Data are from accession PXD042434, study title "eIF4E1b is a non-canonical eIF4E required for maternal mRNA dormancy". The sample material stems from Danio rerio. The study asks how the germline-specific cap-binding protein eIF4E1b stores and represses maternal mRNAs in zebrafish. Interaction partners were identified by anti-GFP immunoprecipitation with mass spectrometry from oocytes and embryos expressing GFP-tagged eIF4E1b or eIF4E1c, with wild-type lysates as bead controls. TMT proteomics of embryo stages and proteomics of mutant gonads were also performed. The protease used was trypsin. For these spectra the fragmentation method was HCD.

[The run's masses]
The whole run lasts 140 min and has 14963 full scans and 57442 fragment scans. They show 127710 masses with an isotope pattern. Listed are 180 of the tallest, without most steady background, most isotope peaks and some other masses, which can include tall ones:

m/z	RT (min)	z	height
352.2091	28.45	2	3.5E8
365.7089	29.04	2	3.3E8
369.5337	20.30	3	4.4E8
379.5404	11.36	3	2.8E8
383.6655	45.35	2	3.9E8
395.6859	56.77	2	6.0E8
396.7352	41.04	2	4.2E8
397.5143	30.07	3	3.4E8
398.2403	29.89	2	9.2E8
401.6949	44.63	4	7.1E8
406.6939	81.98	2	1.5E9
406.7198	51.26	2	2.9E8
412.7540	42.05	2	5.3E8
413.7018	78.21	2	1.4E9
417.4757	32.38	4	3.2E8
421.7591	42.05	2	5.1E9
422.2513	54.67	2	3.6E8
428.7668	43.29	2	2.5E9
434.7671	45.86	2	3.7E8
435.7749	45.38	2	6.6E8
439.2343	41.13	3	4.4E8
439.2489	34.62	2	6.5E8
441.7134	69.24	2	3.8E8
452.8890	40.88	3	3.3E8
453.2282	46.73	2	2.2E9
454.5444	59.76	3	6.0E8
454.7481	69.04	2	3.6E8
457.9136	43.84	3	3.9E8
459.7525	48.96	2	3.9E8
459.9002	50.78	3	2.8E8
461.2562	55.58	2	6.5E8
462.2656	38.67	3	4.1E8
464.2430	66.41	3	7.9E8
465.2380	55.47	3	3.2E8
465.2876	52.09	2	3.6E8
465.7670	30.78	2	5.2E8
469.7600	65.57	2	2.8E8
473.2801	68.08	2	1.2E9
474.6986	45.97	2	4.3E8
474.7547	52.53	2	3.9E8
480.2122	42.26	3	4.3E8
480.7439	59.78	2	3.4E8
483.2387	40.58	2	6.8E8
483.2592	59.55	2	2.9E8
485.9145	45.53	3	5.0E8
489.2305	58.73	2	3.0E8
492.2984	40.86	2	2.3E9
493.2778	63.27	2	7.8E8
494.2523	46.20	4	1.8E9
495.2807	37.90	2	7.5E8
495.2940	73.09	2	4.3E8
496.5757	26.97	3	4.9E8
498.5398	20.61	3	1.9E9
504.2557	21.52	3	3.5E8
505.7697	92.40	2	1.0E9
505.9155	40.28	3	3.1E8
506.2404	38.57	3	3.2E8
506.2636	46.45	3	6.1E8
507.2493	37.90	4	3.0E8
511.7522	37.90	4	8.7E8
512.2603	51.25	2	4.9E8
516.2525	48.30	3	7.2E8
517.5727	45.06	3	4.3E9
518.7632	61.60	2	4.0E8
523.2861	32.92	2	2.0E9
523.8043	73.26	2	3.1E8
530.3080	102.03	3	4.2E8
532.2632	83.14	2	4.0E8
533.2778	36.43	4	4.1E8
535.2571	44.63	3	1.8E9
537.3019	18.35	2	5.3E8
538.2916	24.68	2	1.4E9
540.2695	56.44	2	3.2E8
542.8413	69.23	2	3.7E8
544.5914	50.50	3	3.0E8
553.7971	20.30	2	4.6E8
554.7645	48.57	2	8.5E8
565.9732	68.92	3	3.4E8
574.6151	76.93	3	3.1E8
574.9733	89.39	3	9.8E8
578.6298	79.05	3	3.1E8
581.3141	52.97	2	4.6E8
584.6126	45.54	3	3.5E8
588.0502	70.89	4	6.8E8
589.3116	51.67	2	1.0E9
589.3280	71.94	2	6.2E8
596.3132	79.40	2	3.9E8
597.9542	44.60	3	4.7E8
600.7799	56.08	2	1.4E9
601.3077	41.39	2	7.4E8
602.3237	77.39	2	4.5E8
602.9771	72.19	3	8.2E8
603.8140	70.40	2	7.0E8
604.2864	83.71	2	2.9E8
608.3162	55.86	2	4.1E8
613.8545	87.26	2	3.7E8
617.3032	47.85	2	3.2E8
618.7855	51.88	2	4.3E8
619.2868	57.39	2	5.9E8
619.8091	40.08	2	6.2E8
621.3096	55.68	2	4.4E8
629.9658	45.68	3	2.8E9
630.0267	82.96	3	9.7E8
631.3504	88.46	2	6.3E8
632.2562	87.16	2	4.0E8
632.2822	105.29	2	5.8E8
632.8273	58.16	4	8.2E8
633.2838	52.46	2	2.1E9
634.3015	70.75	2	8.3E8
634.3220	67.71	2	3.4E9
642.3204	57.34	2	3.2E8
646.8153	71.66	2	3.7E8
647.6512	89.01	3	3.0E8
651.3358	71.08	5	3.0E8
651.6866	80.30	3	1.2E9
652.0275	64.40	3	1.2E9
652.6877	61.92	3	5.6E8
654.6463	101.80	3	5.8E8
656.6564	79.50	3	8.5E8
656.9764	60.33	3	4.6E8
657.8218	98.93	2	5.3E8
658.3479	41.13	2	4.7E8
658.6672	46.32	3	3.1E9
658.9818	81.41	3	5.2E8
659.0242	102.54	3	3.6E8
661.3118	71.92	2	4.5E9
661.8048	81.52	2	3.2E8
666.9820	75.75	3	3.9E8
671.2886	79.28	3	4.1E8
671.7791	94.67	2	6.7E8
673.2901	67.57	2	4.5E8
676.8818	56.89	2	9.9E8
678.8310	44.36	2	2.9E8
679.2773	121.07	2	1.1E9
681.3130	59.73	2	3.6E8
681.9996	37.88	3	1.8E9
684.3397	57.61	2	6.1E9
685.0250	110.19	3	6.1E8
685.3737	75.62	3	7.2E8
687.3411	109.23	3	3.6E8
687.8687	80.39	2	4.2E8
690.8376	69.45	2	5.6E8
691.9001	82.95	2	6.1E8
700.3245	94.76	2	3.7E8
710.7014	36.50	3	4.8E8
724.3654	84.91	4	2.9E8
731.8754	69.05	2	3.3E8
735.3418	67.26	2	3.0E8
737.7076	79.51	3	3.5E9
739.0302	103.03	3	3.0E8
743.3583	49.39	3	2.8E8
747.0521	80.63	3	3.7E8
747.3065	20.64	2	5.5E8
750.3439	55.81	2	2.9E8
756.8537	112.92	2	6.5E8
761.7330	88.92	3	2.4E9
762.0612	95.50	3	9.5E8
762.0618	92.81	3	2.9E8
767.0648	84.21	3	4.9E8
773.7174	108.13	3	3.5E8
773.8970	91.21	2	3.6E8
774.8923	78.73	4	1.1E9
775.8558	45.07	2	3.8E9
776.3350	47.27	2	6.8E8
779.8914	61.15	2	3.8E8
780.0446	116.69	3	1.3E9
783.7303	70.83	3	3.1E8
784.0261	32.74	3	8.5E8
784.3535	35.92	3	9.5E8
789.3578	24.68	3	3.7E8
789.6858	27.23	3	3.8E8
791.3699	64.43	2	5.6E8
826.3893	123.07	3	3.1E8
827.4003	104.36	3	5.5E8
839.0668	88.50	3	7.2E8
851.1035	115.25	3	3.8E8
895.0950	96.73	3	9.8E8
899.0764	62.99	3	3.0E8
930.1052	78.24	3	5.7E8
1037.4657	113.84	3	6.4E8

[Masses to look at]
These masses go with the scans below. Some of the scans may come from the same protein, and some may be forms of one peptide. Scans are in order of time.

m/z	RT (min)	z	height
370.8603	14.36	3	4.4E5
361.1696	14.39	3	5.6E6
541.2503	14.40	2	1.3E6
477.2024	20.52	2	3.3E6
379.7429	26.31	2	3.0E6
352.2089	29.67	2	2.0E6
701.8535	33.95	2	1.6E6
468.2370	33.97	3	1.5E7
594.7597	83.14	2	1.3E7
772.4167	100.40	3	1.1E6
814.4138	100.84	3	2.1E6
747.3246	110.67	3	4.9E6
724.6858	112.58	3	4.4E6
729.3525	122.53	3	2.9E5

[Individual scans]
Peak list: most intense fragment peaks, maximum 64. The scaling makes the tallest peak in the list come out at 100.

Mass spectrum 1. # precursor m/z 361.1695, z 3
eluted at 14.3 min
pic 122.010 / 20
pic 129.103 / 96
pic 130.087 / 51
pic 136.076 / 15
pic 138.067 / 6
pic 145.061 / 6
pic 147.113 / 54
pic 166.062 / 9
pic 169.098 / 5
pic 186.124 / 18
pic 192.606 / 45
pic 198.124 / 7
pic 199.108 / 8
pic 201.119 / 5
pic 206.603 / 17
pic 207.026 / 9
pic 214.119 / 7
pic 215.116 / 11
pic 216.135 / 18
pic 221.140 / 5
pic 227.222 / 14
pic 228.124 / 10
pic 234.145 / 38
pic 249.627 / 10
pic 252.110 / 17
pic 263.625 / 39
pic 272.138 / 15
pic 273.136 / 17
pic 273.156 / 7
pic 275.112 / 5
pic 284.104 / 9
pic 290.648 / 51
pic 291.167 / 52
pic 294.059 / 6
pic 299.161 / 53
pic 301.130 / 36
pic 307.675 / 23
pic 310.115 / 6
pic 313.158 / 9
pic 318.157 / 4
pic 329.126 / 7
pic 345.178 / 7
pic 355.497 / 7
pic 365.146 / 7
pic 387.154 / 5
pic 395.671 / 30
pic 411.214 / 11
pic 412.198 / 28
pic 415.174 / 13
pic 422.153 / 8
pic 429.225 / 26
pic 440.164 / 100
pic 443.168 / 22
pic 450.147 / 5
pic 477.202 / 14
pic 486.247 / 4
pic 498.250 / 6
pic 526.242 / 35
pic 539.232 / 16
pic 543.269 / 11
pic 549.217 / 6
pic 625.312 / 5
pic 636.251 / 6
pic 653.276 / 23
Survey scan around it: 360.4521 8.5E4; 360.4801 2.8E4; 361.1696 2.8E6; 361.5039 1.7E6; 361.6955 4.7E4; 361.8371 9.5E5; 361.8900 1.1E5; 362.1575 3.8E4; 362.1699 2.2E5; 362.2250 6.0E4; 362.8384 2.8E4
Putative peptide: KYHNVC[+45.9877]GSK - highly likely, 90%
Explained peaks: 147.113 -> y1 | 234.145 -> y2 | 291.167 -> y3 | 440.164 -> y4 | 539.232 -> y5 | 653.276 -> y6 | 395.671 -> y7^2 | 477.202 -> y8^2 | 429.225 -> b3 | 215.116 -> b3^2 | 543.269 -> b4 | 272.138 -> b4^2 | 129.103 -> y1-H2O | 130.087 -> y1-NH3 | 216.135 -> y2-H2O | 273.156 -> y3-H2O | 422.153 -> y4-H2O | 636.251 -> y6-NH3 | 387.154 -> y7-NH3^2 | 411.214 -> b3-H2O | 412.198 -> b3-NH3 | 206.603 -> b3-NH3^2 | 526.242 -> b4-NH3 | 263.625 -> b4-NH3^2 | 625.312 -> b5-NH3 | 313.158 -> b5-NH3^2 | 355.497 -> prec-NH3^3 | 145.061 -> int(GS) | 186.124 -> int(NV-CO) | 207.026 -> int(C[+45.9877]G) | 214.119 -> int(NV) | 252.110 -> int(HN) | 273.136 -> int(YH-CO) | 294.059 -> int(C[+45.9877]GS) | 301.130 -> int(YH) | 415.174 -> int(YHN) | 136.076 -> imm Y

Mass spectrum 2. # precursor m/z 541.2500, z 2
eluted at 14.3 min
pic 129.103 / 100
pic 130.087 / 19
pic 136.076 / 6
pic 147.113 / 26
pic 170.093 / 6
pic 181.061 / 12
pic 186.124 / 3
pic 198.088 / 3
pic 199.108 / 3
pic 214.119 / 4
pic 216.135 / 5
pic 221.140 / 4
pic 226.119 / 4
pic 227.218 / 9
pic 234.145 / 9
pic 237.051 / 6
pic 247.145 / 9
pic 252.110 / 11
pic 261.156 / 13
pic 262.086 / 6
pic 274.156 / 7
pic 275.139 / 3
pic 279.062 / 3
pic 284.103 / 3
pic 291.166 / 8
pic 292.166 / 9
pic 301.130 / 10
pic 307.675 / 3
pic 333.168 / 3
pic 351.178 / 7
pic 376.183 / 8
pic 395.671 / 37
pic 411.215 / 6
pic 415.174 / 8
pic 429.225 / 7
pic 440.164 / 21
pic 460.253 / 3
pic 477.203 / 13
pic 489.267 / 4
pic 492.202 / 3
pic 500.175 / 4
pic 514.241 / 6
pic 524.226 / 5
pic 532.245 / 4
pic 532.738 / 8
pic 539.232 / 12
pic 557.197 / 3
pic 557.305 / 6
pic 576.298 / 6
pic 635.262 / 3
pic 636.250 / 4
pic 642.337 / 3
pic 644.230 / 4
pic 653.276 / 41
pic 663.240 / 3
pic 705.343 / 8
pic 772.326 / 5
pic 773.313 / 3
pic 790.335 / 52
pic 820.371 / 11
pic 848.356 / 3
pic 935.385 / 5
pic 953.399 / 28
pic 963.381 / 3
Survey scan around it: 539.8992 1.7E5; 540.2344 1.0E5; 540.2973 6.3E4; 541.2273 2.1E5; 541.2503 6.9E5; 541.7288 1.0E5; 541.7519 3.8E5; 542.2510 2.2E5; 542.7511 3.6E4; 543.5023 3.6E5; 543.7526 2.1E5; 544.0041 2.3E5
Same neutral mass as scan 1, at another charge and at about the same time. Shared peaks include that scan's y1, y2, y3, y4, y5, y6, y7^2 and y8^2.
Putative peptide: KYHNVC[+45.9877]GSK - highly likely, 90%
Explained peaks: 147.113 -> y1 | 234.145 -> y2 | 291.166 -> y3 | 440.164 -> y4 | 539.232 -> y5 | 653.276 -> y6 | 790.335 -> y7 | 395.671 -> y7^2 | 953.399 -> y8 | 477.203 -> y8^2 | 292.166 -> b2 | 429.225 -> b3 | 642.337 -> b5 | 848.356 -> b7 | 935.385 -> b8 | 129.103 -> y1-H2O | 130.087 -> y1-NH3 | 216.135 -> y2-H2O | 635.262 -> y6-H2O | 636.250 -> y6-NH3 | 772.326 -> y7-H2O | 274.156 -> b2-H2O | 275.139 -> b2-NH3 | 411.215 -> b3-H2O | 532.245 -> prec-H2O^2 | 532.738 -> prec-NH3^2 | 186.124 -> int(NV-CO) | 214.119 -> int(NV) | 252.110 -> int(HN) | 301.130 -> int(YH) | 351.178 -> int(HNV) | 415.174 -> int(YHN) | 500.175 -> int(HNVC[+45.9877]) | 514.241 -> int(YHNV) | 136.076 -> imm Y

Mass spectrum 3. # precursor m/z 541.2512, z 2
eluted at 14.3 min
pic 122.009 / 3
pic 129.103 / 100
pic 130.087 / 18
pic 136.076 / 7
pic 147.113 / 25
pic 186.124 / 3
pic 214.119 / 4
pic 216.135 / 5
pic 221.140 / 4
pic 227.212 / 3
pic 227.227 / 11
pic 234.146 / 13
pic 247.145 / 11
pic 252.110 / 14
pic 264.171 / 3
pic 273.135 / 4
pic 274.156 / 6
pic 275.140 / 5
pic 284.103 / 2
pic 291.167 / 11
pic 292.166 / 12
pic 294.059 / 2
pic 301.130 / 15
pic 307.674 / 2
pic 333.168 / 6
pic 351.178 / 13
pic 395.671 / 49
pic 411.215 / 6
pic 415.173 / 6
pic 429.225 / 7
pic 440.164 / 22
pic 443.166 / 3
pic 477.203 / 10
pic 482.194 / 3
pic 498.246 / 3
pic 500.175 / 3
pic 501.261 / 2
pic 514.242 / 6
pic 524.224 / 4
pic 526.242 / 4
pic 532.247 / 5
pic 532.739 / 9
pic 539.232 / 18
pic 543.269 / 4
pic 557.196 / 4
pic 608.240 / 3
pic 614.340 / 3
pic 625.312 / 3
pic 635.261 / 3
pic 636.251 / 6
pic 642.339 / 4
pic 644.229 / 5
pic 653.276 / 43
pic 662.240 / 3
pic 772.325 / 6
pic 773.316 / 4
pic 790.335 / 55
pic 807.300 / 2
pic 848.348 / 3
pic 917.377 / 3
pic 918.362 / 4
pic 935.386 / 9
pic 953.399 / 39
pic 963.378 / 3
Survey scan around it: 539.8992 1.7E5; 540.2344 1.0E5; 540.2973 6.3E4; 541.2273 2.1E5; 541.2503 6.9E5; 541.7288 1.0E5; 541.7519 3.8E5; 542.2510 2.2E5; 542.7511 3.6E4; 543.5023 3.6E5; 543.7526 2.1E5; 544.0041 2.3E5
The same neutral mass as scan 1, in a different charge state and at about the same time. The peaks in common include scan 1's y1, y2, y3, y4, y5, y6, y7^2 and y8^2.
Putative peptide: KYHNVC[+45.9877]GSK - highly likely, 90%
Explained peaks: 147.113 -> y1 | 234.146 -> y2 | 291.167 -> y3 | 440.164 -> y4 | 539.232 -> y5 | 653.276 -> y6 | 790.335 -> y7 | 395.671 -> y7^2 | 953.399 -> y8 | 477.203 -> y8^2 | 292.166 -> b2 | 429.225 -> b3 | 543.269 -> b4 | 642.339 -> b5 | 848.348 -> b7 | 935.386 -> b8 | 129.103 -> y1-H2O | 130.087 -> y1-NH3 | 216.135 -> y2-H2O | 635.261 -> y6-H2O | 636.251 -> y6-NH3 | 772.325 -> y7-H2O | 274.156 -> b2-H2O | 275.140 -> b2-NH3 | 411.215 -> b3-H2O | 526.242 -> b4-NH3 | 625.312 -> b5-NH3 | 917.377 -> b8-H2O | 918.362 -> b8-NH3 | 264.171 -> a2 | 614.340 -> a5 | 532.247 -> prec-H2O^2 | 532.739 -> prec-NH3^2 | 186.124 -> int(NV-CO) | 214.119 -> int(NV) | 252.110 -> int(HN) | 273.135 -> int(YH-CO) | 294.059 -> int(C[+45.9877]GS) | 301.130 -> int(YH) | 351.178 -> int(HNV) | 415.173 -> int(YHN) | 500.175 -> int(HNVC[+45.9877]) | 514.242 -> int(YHNV) | 136.076 -> imm Y

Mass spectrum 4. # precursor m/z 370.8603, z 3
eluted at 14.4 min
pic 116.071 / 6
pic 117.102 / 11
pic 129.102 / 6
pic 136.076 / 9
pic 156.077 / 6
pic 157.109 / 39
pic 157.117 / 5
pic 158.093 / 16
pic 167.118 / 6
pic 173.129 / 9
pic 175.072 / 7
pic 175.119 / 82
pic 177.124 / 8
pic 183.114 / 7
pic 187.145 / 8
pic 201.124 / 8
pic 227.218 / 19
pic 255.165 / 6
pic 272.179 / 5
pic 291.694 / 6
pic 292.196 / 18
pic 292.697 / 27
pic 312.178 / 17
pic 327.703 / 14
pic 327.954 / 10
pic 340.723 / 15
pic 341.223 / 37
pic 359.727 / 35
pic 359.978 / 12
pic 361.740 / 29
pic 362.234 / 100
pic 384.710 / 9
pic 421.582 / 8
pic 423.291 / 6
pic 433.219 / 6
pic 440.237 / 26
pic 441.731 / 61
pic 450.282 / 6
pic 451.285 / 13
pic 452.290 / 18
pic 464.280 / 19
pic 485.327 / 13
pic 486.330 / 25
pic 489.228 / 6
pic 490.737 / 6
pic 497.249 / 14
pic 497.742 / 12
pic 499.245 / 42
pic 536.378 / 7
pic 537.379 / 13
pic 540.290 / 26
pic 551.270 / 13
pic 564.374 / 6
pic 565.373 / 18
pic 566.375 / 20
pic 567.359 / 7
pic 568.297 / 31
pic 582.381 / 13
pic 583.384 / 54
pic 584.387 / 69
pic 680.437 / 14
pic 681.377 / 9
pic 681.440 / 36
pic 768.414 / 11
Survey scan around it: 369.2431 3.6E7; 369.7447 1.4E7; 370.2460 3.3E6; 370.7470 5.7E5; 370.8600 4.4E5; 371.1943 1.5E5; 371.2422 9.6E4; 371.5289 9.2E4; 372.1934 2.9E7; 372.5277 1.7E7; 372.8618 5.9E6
Putative peptide: VQDSLQQHR - almost certain, 99%
Explained peaks: 175.119 -> y1 | 312.178 -> y2 | 440.237 -> y3 | 568.297 -> y4 | 681.377 -> y5 | 768.414 -> y6 | 384.710 -> y6^2 | 157.109 -> y1-H2O | 158.093 -> y1-NH3 | 551.270 -> y4-NH3 | 433.219 -> y7-H2O^2 | 497.249 -> y8-H2O^2 | 497.742 -> y8-NH3^2

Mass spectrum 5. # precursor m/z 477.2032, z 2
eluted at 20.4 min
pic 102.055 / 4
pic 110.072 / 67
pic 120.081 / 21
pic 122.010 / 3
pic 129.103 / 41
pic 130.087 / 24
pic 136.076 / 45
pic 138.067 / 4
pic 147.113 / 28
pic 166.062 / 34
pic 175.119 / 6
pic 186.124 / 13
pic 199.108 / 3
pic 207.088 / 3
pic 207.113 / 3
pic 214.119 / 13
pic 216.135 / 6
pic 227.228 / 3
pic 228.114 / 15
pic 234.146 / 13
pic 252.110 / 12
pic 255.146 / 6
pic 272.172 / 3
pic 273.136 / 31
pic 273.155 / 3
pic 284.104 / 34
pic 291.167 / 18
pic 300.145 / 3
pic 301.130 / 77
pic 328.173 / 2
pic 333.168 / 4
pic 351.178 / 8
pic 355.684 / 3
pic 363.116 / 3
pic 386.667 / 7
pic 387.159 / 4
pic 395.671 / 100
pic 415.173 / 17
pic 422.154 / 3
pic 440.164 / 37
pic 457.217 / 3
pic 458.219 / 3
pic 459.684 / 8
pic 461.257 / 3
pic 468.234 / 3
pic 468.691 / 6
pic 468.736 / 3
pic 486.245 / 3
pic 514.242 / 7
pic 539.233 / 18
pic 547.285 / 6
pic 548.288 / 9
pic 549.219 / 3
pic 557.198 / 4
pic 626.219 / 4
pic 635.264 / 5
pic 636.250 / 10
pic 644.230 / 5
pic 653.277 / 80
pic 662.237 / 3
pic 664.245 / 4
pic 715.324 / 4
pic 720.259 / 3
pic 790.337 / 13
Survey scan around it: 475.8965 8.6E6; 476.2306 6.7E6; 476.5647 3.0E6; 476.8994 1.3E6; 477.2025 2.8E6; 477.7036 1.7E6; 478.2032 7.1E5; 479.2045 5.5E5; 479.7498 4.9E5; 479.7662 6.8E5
Against scan 2, this peptide measures about 128.09 Da lighter. Shared peaks include scan 2's y1, y2, y3, y4, y5, y6, y7 and y7^2. Shifted by that mass: that scan's b3 to 301.130 (b2 here), b5 to 514.242 (b4 here), b7 to 720.259 (b6 here).
Putative peptide: YHNVC[+45.9877]GSK - highly likely, 90%
Explained peaks: 147.113 -> y1 | 234.146 -> y2 | 291.167 -> y3 | 440.164 -> y4 | 539.233 -> y5 | 653.277 -> y6 | 790.337 -> y7 | 395.671 -> y7^2 | 301.130 -> b2 | 415.173 -> b3 | 514.242 -> b4 | 720.259 -> b6 | 129.103 -> y1-H2O | 130.087 -> y1-NH3 | 216.135 -> y2-H2O | 273.155 -> y3-H2O | 422.154 -> y4-H2O | 635.264 -> y6-H2O | 636.250 -> y6-NH3 | 386.667 -> y7-H2O^2 | 387.159 -> y7-NH3^2 | 273.136 -> a2 | 486.245 -> a4 | 468.691 -> prec-NH3^2 | 186.124 -> int(NV-CO) | 214.119 -> int(NV) | 252.110 -> int(HN) | 351.178 -> int(HNV) | 363.116 -> int(NVC[+45.9877]) | 110.072 -> imm H | 136.076 -> imm Y

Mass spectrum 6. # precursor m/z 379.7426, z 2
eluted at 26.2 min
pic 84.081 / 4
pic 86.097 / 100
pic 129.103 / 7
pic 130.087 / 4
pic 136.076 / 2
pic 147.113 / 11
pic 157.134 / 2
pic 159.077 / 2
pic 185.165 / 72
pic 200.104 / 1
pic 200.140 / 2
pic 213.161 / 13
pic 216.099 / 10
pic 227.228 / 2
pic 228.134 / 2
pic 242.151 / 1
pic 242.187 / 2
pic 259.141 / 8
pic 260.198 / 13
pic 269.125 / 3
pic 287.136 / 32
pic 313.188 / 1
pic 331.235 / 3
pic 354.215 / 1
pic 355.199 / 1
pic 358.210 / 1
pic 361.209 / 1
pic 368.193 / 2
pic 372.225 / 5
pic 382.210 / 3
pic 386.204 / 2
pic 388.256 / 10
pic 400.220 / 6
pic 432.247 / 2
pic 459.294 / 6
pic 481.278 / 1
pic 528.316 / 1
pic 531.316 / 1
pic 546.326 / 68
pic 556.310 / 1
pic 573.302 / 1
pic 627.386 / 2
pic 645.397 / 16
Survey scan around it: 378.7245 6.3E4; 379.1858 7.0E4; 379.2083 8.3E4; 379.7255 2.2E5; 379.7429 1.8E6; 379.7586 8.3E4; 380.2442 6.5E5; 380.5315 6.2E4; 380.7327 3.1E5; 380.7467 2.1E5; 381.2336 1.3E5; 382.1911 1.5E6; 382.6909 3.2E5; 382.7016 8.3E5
Putative peptide: LVSAGAIK - almost certain, 99%
Explained peaks: 147.113 -> y1 | 260.198 -> y2 | 331.235 -> y3 | 388.256 -> y4 | 459.294 -> y5 | 546.326 -> y6 | 645.397 -> y7 | 213.161 -> b2 | 129.103 -> y1-H2O | 130.087 -> y1-NH3 | 242.187 -> y2-H2O | 528.316 -> y6-H2O | 627.386 -> y7-H2O | 481.278 -> b6-H2O | 185.165 -> a2 | 159.077 -> int(SA) | 200.104 -> int(AGA) | 216.099 -> int(SAG) | 242.151 -> int(GAI) | 287.136 -> int(SAGA) | 313.188 -> int(AGAI) | 84.081 -> imm K-NH3 | 86.097 -> imm L/I

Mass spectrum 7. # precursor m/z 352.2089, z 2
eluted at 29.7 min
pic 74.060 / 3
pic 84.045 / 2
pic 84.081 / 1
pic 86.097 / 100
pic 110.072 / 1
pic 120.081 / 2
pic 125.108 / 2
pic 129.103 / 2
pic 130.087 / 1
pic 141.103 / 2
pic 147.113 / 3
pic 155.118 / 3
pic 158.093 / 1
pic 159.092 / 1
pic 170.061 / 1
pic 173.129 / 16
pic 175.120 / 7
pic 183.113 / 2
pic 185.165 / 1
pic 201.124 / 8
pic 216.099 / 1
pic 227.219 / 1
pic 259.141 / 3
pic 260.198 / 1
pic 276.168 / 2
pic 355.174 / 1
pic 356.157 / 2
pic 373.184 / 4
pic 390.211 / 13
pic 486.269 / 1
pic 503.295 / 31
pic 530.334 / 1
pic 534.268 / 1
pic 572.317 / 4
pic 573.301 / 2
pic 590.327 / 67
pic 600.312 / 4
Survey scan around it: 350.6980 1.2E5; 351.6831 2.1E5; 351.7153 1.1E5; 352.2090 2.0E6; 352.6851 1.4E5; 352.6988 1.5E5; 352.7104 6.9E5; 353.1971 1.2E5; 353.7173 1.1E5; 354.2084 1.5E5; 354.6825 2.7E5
Putative peptide: not identified

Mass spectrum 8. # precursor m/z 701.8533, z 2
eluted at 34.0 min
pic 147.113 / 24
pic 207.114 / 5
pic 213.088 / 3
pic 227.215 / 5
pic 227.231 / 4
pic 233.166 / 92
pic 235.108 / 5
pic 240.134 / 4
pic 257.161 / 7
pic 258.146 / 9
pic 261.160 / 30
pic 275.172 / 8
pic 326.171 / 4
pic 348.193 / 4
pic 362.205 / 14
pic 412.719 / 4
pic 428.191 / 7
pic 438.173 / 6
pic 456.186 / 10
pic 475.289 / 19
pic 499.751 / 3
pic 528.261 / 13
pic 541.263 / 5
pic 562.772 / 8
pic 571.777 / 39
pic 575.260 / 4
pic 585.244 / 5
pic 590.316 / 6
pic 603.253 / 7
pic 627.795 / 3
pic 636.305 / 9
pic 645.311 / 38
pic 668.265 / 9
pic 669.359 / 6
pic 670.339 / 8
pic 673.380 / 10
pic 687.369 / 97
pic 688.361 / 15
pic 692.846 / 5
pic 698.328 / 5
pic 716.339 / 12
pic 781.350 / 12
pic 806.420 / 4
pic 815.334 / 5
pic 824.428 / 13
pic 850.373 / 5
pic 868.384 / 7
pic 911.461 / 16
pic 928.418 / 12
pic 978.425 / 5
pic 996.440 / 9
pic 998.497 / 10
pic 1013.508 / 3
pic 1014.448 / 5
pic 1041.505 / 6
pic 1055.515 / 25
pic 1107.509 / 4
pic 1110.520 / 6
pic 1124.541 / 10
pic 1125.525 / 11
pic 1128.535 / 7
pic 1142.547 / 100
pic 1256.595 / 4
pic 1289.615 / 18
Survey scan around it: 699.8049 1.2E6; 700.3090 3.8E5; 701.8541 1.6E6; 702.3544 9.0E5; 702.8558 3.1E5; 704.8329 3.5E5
Putative peptide: IFSGSSHPDLSQK - almost certain, 99%
Explained peaks: 147.113 -> y1 | 275.172 -> y2 | 362.205 -> y3 | 475.289 -> y4 | 590.316 -> y5 | 687.369 -> y6 | 824.428 -> y7 | 412.719 -> y7^2 | 911.461 -> y8 | 998.497 -> y9 | 499.751 -> y9^2 | 1055.515 -> y10 | 528.261 -> y10^2 | 1142.547 -> y11 | 571.777 -> y11^2 | 1289.615 -> y12 | 645.311 -> y12^2 | 261.160 -> b2 | 348.193 -> b3 | 716.339 -> b7 | 928.418 -> b9 | 1041.505 -> b10 | 1128.535 -> b11 | 1256.595 -> b12 | 257.161 -> y2-H2O | 258.146 -> y2-NH3 | 669.359 -> y6-H2O | 670.339 -> y6-NH3 | 806.420 -> y7-H2O | 1124.541 -> y11-H2O | 1125.525 -> y11-NH3 | 562.772 -> y11-H2O^2 | 636.305 -> y12-H2O^2 | 698.328 -> b7-H2O | 1110.520 -> b11-H2O | 233.166 -> a2 | 1013.508 -> a10 | 692.846 -> prec-H2O^2 | 207.114 -> int(FS-CO) | 213.088 -> int(PD) | 235.108 -> int(FS) | 326.171 -> int(PDL) | 541.263 -> int(PDLSQ)

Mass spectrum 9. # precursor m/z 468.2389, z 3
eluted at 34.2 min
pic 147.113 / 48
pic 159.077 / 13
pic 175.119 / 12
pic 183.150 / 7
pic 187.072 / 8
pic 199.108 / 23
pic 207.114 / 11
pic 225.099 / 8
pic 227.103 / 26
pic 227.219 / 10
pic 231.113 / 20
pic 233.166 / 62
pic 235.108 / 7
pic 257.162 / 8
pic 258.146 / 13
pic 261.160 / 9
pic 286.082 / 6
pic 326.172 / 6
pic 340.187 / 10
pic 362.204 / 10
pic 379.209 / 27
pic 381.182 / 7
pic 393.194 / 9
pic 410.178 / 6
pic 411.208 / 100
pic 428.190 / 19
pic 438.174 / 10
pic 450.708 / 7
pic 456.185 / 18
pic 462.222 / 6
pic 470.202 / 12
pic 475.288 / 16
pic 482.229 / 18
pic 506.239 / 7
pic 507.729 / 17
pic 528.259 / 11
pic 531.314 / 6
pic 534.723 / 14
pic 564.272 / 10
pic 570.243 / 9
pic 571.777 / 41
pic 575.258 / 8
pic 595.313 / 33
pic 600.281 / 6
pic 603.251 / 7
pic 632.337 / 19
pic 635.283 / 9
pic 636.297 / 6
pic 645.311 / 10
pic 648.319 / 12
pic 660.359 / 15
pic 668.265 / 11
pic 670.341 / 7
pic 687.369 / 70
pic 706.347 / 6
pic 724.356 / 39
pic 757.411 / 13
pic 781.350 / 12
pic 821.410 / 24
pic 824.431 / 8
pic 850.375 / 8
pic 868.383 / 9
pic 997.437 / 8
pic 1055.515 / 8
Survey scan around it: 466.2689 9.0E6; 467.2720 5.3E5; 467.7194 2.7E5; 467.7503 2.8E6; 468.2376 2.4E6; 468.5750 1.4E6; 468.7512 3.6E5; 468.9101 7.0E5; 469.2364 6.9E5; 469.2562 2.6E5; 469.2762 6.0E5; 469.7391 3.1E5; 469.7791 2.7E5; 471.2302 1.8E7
Same neutral mass as scan 8, at another charge and at about the same time. Recurring here: scan 8's y3, y4, y6, y7, y10, y10^2, y11^2 and y12^2.
Putative peptide: IFSGSSHPDLSQK - almost certain, 99%
Explained peaks: 147.113 -> y1 | 362.204 -> y3 | 475.288 -> y4 | 687.369 -> y6 | 824.431 -> y7 | 1055.515 -> y10 | 528.259 -> y10^2 | 571.777 -> y11^2 | 645.311 -> y12^2 | 261.160 -> b2 | 257.162 -> y2-H2O | 258.146 -> y2-NH3 | 670.341 -> y6-NH3 | 233.166 -> a2 | 326.172 -> int(PDL)
Another precursor seems to contribute: IPEITM[+15.9949]SK/2 at m/z 467.75, with 340.187 -> b3 | 381.182 -> y3 | 482.229 -> y4 | 595.313 -> y5 | 724.356 -> y6 | 821.410 -> y7

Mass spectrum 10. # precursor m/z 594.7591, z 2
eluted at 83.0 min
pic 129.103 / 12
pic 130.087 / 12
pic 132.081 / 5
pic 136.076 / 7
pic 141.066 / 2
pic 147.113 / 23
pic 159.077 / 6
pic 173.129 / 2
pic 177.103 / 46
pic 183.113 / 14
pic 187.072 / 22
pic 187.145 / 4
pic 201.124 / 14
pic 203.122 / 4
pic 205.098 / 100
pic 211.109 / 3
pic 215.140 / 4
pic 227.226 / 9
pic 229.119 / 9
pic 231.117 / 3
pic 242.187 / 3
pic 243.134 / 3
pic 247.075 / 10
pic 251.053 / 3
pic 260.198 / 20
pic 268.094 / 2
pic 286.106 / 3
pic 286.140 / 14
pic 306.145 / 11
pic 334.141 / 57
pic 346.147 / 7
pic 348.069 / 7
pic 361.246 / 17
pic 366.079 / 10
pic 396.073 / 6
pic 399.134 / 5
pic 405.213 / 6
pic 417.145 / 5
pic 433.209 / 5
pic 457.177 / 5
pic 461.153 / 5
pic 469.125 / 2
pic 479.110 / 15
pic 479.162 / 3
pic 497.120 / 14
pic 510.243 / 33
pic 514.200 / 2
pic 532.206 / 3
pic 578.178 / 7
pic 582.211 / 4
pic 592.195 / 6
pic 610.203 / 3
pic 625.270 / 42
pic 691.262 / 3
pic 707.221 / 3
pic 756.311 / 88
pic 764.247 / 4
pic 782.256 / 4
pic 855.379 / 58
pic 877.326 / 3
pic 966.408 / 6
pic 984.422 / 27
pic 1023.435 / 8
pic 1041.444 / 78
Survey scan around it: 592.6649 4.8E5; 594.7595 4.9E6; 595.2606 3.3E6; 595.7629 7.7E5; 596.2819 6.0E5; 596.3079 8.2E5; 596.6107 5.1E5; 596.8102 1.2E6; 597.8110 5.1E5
Putative peptide: FGEVMDC[+45.9877]TIK - highly likely, 90%
Explained peaks: 147.113 -> y1 | 260.198 -> y2 | 361.246 -> y3 | 510.243 -> y4 | 625.270 -> y5 | 756.311 -> y6 | 855.379 -> y7 | 984.422 -> y8 | 1041.444 -> y9 | 205.098 -> b2 | 334.141 -> b3 | 433.209 -> b4 | 129.103 -> y1-H2O | 130.087 -> y1-NH3 | 242.187 -> y2-H2O | 966.408 -> y8-H2O | 1023.435 -> y9-H2O | 177.103 -> a2 | 306.145 -> a3 | 405.213 -> a4 | 159.077 -> int(GE-CO) | 187.072 -> int(GE) | 187.145 -> int(TI-CO) | 201.124 -> int(EV-CO) | 203.122 -> int(VM-CO) | 211.109 -> int(EV-H2O) | 215.140 -> int(TI) | 229.119 -> int(EV) | 231.117 -> int(VM) | 247.075 -> int(MD) | 251.053 -> int(C[+45.9877]T) | 286.140 -> int(GEV) | 346.147 -> int(VMD) | 348.069 -> int(DC[+45.9877]T-H2O) | 366.079 -> int(DC[+45.9877]T) | 396.073 -> int(MDC[+45.9877]) | 479.162 -> int(DC[+45.9877]TI) | 497.120 -> int(MDC[+45.9877]T)

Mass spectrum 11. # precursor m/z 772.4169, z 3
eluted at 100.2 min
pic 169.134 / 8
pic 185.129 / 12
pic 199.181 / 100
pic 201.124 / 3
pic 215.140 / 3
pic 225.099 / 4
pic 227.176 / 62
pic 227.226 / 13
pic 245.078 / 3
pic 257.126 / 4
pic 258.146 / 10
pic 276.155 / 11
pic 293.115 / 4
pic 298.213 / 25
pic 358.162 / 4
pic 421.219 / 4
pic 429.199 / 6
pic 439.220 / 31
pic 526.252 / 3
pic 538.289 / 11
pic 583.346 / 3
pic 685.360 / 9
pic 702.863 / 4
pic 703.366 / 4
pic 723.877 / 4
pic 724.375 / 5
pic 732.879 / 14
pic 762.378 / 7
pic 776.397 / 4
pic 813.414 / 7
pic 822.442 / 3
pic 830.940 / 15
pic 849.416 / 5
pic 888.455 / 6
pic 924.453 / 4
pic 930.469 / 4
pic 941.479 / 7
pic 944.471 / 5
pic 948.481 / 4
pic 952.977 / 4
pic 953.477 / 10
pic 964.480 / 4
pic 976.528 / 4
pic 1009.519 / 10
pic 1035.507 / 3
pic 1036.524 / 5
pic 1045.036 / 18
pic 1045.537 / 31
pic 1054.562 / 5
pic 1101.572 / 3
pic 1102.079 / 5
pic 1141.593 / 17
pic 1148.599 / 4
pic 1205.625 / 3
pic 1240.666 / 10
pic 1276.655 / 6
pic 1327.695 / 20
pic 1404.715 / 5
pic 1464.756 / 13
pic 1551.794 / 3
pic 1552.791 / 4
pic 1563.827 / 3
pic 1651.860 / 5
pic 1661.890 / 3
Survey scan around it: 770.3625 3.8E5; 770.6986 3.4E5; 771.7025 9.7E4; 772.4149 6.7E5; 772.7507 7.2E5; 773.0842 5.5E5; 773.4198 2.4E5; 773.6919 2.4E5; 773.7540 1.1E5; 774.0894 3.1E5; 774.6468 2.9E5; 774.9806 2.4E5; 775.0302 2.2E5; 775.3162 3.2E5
Putative peptide: LLALEDPVHSVSLQQFVYEK - almost certain, 99%
Explained peaks: 276.155 -> y2 | 439.220 -> y3 | 538.289 -> y4 | 685.360 -> y5 | 813.414 -> y6 | 941.479 -> y7 | 1054.562 -> y8 | 1141.593 -> y9 | 1240.666 -> y10 | 1327.695 -> y11 | 1464.756 -> y12 | 732.879 -> y12^2 | 1563.827 -> y13 | 830.940 -> y14^2 | 888.455 -> y15^2 | 952.977 -> y16^2 | 1009.519 -> y17^2 | 1045.036 -> y18^2 | 1101.572 -> y19^2 | 227.176 -> b2 | 298.213 -> b3 | 258.146 -> y2-H2O | 924.453 -> y7-NH3 | 723.877 -> y12-H2O^2 | 944.471 -> y16-NH3^2 | 1036.524 -> y18-NH3^2 | 199.181 -> a2 | 185.129 -> int(LA) | 201.124 -> int(SL) | 225.099 -> int(HS) | 245.078 -> int(ED) | 257.126 -> int(QQ) | 293.115 -> int(YE) | 358.162 -> int(LED) | 421.219 -> int(PVHS) | 429.199 -> int(ALED) | 724.375 -> y12-H2O^2 isotope | 1045.537 -> y18^2 isotope | 1102.079 -> y19^2 isotope

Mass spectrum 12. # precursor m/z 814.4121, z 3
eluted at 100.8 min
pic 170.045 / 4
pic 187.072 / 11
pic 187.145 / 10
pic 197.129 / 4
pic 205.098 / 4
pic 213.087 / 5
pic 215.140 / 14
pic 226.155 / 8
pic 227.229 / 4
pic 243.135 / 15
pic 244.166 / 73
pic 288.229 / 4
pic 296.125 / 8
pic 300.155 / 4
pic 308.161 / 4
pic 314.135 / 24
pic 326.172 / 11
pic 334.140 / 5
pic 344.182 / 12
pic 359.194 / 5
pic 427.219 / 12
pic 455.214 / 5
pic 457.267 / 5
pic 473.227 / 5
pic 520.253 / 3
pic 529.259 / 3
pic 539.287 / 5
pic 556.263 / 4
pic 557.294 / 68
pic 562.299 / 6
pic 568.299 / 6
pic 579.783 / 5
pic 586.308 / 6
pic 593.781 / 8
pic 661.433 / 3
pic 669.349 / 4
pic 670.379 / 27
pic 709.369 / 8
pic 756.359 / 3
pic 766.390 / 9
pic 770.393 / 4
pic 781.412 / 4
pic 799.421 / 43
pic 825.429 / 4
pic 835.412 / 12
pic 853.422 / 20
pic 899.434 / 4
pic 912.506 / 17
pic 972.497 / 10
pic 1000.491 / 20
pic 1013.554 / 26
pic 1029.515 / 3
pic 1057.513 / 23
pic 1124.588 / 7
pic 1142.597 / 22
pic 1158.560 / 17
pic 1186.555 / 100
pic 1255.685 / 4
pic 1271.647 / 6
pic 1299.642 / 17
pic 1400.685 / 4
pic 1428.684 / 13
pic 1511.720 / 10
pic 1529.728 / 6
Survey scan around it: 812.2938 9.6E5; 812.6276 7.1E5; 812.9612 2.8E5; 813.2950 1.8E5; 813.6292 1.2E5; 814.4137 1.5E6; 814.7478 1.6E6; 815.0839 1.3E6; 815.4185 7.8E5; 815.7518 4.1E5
Putative peptide: IREYFGSFGEIETIELPTDPK - almost certain, 99%
Explained peaks: 244.166 -> y2 | 359.194 -> y3 | 557.294 -> y5 | 670.379 -> y6 | 799.421 -> y7 | 912.506 -> y8 | 1013.554 -> y9 | 1142.597 -> y10 | 1255.685 -> y11 | 562.299 -> b4 | 709.369 -> b5 | 766.390 -> b6 | 853.422 -> b7 | 427.219 -> b7^2 | 1000.491 -> b8 | 1057.513 -> b9 | 529.259 -> b9^2 | 1186.555 -> b10 | 593.781 -> b10^2 | 1299.642 -> b11 | 1428.684 -> b12 | 1529.728 -> b13 | 226.155 -> y2-H2O | 539.287 -> y5-H2O | 781.412 -> y7-H2O | 1124.588 -> y10-H2O | 835.412 -> b7-H2O | 520.253 -> b9-H2O^2 | 1511.720 -> b13-H2O | 756.359 -> b13-H2O^2 | 825.429 -> a7 | 972.497 -> a8 | 1029.515 -> a9 | 1158.560 -> a10 | 1271.647 -> a11 | 1400.685 -> a12 | 187.072 -> int(GE) | 187.145 -> int(TI-CO) | 197.129 -> int(TI-H2O) | 205.098 -> int(FG) | 213.087 -> int(DP) | 215.140 -> int(TI) | 243.135 -> int(EI) | 296.125 -> int(PTD-H2O) | 300.155 -> int(GEI) | 314.135 -> int(PTD) | 326.172 -> int(IET-H2O) | 334.140 -> int(FGE) | 344.182 -> int(IET) | 457.267 -> int(IETI) | 473.227 -> int(EIET)

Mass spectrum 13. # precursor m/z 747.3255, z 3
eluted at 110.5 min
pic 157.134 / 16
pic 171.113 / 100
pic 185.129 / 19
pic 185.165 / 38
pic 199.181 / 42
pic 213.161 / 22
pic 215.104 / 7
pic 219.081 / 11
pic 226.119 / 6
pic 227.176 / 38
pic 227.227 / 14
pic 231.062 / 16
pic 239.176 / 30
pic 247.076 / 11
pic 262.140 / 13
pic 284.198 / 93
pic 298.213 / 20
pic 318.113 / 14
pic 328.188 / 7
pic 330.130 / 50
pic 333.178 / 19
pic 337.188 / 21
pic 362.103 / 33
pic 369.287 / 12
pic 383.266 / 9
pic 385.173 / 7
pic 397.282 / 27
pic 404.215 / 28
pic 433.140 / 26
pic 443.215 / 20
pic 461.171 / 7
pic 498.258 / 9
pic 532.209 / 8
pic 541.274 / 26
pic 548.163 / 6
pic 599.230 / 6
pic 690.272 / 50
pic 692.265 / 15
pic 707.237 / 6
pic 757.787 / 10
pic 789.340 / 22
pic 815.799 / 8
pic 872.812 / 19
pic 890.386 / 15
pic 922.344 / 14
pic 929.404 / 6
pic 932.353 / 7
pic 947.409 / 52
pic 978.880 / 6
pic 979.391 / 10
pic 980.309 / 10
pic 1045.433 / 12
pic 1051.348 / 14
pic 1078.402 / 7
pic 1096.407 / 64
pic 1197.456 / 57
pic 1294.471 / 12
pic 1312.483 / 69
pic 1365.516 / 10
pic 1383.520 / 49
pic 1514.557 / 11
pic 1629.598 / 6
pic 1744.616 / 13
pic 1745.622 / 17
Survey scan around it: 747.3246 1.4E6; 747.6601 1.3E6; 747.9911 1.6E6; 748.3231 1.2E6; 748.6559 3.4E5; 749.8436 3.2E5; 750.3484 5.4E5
Putative peptide: VAILVDDMADTC[+45.9877]GTVC[+45.9877]HAADK - highly likely, 90%
Explained peaks: 262.140 -> y2 | 333.178 -> y3 | 404.215 -> y4 | 541.274 -> y5 | 690.272 -> y6 | 789.340 -> y7 | 890.386 -> y8 | 947.409 -> y9 | 1096.407 -> y10 | 1197.456 -> y11 | 599.230 -> y11^2 | 1312.483 -> y12 | 1383.520 -> y13 | 692.265 -> y13^2 | 1514.557 -> y14 | 757.787 -> y14^2 | 1629.598 -> y15 | 1744.616 -> y16 | 872.812 -> y16^2 | 922.344 -> y17^2 | 978.880 -> y18^2 | 171.113 -> b2 | 284.198 -> b3 | 397.282 -> b4 | 929.404 -> y9-H2O | 1078.402 -> y10-H2O | 1294.471 -> y12-H2O | 1365.516 -> y13-H2O | 369.287 -> a4 | 157.134 -> int(AI-CO) | 185.129 -> int(AI) | 185.165 -> int(LV-CO) | 199.181 -> int(IL-CO) | 213.161 -> int(LV) | 215.104 -> int(VD) | 219.081 -> int(DM-CO) | 227.176 -> int(IL) | 231.062 -> int(DD) | 247.076 -> int(DM) | 298.213 -> int(AIL) | 318.113 -> int(DMA) | 328.188 -> int(LVD) | 330.130 -> int(VDD) | 362.103 -> int(DDM) | 433.140 -> int(DDMA) | 443.215 -> int(LVDD) | 461.171 -> int(VDDM) | 1745.622 -> y16 isotope

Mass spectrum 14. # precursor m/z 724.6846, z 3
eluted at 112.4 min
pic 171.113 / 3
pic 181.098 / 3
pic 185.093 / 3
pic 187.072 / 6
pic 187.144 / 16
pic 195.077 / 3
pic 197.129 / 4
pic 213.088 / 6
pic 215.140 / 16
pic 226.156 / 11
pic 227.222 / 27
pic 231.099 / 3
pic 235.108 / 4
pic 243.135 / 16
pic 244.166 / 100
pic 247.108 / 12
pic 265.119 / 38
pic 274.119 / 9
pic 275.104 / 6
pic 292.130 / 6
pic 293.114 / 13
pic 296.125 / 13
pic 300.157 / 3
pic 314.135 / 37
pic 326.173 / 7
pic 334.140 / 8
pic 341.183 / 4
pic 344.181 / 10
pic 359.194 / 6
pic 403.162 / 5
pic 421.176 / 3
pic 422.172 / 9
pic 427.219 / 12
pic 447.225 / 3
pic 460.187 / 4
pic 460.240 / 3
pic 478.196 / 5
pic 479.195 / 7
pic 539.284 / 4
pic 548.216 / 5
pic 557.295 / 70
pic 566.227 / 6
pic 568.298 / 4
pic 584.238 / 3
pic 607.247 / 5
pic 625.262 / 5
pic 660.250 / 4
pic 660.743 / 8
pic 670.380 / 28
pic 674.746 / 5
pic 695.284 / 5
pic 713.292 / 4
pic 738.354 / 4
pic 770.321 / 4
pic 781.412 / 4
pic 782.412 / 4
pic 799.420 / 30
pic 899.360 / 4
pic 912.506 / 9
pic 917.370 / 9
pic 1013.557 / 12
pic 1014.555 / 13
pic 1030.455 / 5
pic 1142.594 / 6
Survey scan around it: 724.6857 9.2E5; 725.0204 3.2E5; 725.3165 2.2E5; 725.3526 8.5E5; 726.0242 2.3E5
Compared with scan 12, this peptide measures about 269.18 Da lighter. Shared peaks include scan 12's y2, y3, y5, y6, y7, y8, y9 and y10. Shifted by that mass: scan 12's b4 to 293.114 (b2 here), b7 to 584.238 (b5 here), b10 to 917.370 (b8 here), b11 to 1030.455 (b9 here).
Putative peptide: EYFGSFGEIETIELPTDPK - almost certain, 99%
Explained peaks: 244.166 -> y2 | 359.194 -> y3 | 460.240 -> y4 | 557.295 -> y5 | 670.380 -> y6 | 799.420 -> y7 | 912.506 -> y8 | 1013.557 -> y9 | 1142.594 -> y10 | 293.114 -> b2 | 584.238 -> b5 | 917.370 -> b8 | 1030.455 -> b9 | 226.156 -> y2-H2O | 341.183 -> y3-H2O | 539.284 -> y5-H2O | 781.412 -> y7-H2O | 275.104 -> b2-H2O | 422.172 -> b3-H2O | 479.195 -> b4-H2O | 566.227 -> b5-H2O | 713.292 -> b6-H2O | 770.321 -> b7-H2O | 899.360 -> b8-H2O | 265.119 -> a2 | 185.093 -> int(DP-CO) | 187.072 -> int(GE) | 187.144 -> int(TI-CO) | 197.129 -> int(TI-H2O) | 213.088 -> int(DP) | 215.140 -> int(TI) | 231.099 -> int(ET) | 235.108 -> int(SF) | 243.135 -> int(EI) | 274.119 -> int(FGS-H2O) | 292.130 -> int(FGS) | 296.125 -> int(PTD-H2O) | 300.157 -> int(GEI) | 314.135 -> int(PTD) | 326.173 -> int(IET-H2O) | 334.140 -> int(FGE) | 344.181 -> int(IET) | 421.176 -> int(SFGE) | 427.219 -> int(LPTD) | 447.225 -> int(FGEI) | 1014.555 -> y9 isotope

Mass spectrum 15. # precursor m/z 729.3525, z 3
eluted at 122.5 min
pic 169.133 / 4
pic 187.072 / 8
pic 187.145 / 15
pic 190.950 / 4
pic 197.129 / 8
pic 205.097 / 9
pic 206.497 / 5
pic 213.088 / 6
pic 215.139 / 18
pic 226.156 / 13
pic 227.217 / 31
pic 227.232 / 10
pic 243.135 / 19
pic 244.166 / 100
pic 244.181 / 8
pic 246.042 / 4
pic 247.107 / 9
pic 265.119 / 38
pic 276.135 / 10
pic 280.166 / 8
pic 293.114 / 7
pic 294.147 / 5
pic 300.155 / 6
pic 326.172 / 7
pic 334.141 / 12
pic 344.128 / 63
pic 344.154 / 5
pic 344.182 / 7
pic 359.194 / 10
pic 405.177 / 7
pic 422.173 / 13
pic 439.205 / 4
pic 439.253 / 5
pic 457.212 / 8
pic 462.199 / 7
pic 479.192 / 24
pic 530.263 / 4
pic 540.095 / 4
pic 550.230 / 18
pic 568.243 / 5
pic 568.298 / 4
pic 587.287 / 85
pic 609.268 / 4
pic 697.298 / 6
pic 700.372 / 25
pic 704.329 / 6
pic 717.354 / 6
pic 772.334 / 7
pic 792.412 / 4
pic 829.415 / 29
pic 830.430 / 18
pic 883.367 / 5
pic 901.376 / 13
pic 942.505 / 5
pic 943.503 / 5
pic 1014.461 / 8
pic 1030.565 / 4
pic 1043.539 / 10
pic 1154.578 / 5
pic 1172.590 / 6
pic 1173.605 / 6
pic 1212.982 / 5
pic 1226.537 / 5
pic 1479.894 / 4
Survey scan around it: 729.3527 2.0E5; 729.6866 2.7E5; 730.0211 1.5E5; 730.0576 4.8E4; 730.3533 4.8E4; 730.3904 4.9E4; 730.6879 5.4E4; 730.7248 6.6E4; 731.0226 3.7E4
Putative peptide: EYFGAFGEIETIELPMDPK - almost certain, 99%
Explained peaks: 244.166 -> y2 | 359.194 -> y3 | 587.287 -> y5 | 294.147 -> y5^2 | 700.372 -> y6 | 829.415 -> y7 | 942.505 -> y8 | 1043.539 -> y9 | 1172.590 -> y10 | 293.114 -> b2 | 568.243 -> b5 | 772.334 -> b7 | 901.376 -> b8 | 1014.461 -> b9 | 226.156 -> y2-H2O | 1154.578 -> y10-H2O | 422.173 -> b3-H2O | 479.192 -> b4-H2O | 550.230 -> b5-H2O | 697.298 -> b6-H2O | 883.367 -> b8-H2O | 1226.537 -> b11-H2O | 265.119 -> a2 | 187.072 -> int(GE) | 187.145 -> int(TI-CO) | 197.129 -> int(TI-H2O) | 205.097 -> int(FG) | 213.088 -> int(DP) | 215.139 -> int(TI) | 243.135 -> int(EI) | 276.135 -> int(FGA) | 300.155 -> int(GEI) | 326.172 -> int(IET-H2O) | 334.141 -> int(FGE) | 344.128 -> int(PMD) | 344.182 -> int(IET) | 405.177 -> int(AFGE) | 457.212 -> int(LPMD) | 943.503 -> y8 isotope

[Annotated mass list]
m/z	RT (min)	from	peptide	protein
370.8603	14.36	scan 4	VQDSLQQHR	ipo11
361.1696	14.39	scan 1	KYHNVC[+45.9877]GSK	hnrnpabb
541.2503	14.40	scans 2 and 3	KYHNVC[+45.9877]GSK	hnrnpabb
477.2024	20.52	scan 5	YHNVC[+45.9877]GSK	hnrnpabb
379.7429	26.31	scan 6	LVSAGAIK	prps1a
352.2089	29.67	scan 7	unassigned	-
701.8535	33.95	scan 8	IFSGSSHPDLSQK	prps1a
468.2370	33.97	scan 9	IFSGSSHPDLSQK	prps1a
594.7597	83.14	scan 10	FGEVMDC[+45.9877]TIK	hnrnpabb
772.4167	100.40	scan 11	LLALEDPVHSVSLQQFVYEK	ipo11
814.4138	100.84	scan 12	IREYFGSFGEIETIELPTDPK	hnrnpabb
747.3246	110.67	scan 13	VAILVDDMADTC[+45.9877]GTVC[+45.9877]HAADK	prps1a
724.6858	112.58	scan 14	EYFGSFGEIETIELPTDPK	hnrnpabb
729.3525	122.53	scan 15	EYFGAFGEIETIELPMDPK	a variant or close relative of hnrnpabb

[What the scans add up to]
- Scans 1, 2, 3, 5, 10, 12, 14 and 15: 6 peptides of Heterogeneous nuclear ribonucleoprotein A/B (hnrnpabb, Q6NYA1) or of its close relatives.
- Scans 4 and 11: 2 peptides of Importin-11 (ipo11, A0A286Y8U4). These scans cover residues 138-146 and 921-940 of its 975 residues.
- Scans 6, 8, 9 and 13: 3 peptides of Ribose-phosphate pyrophosphokinase 1 (prps1a, Q4KME9). These scans cover residues 6-18 and 217-245 of its 320 residues.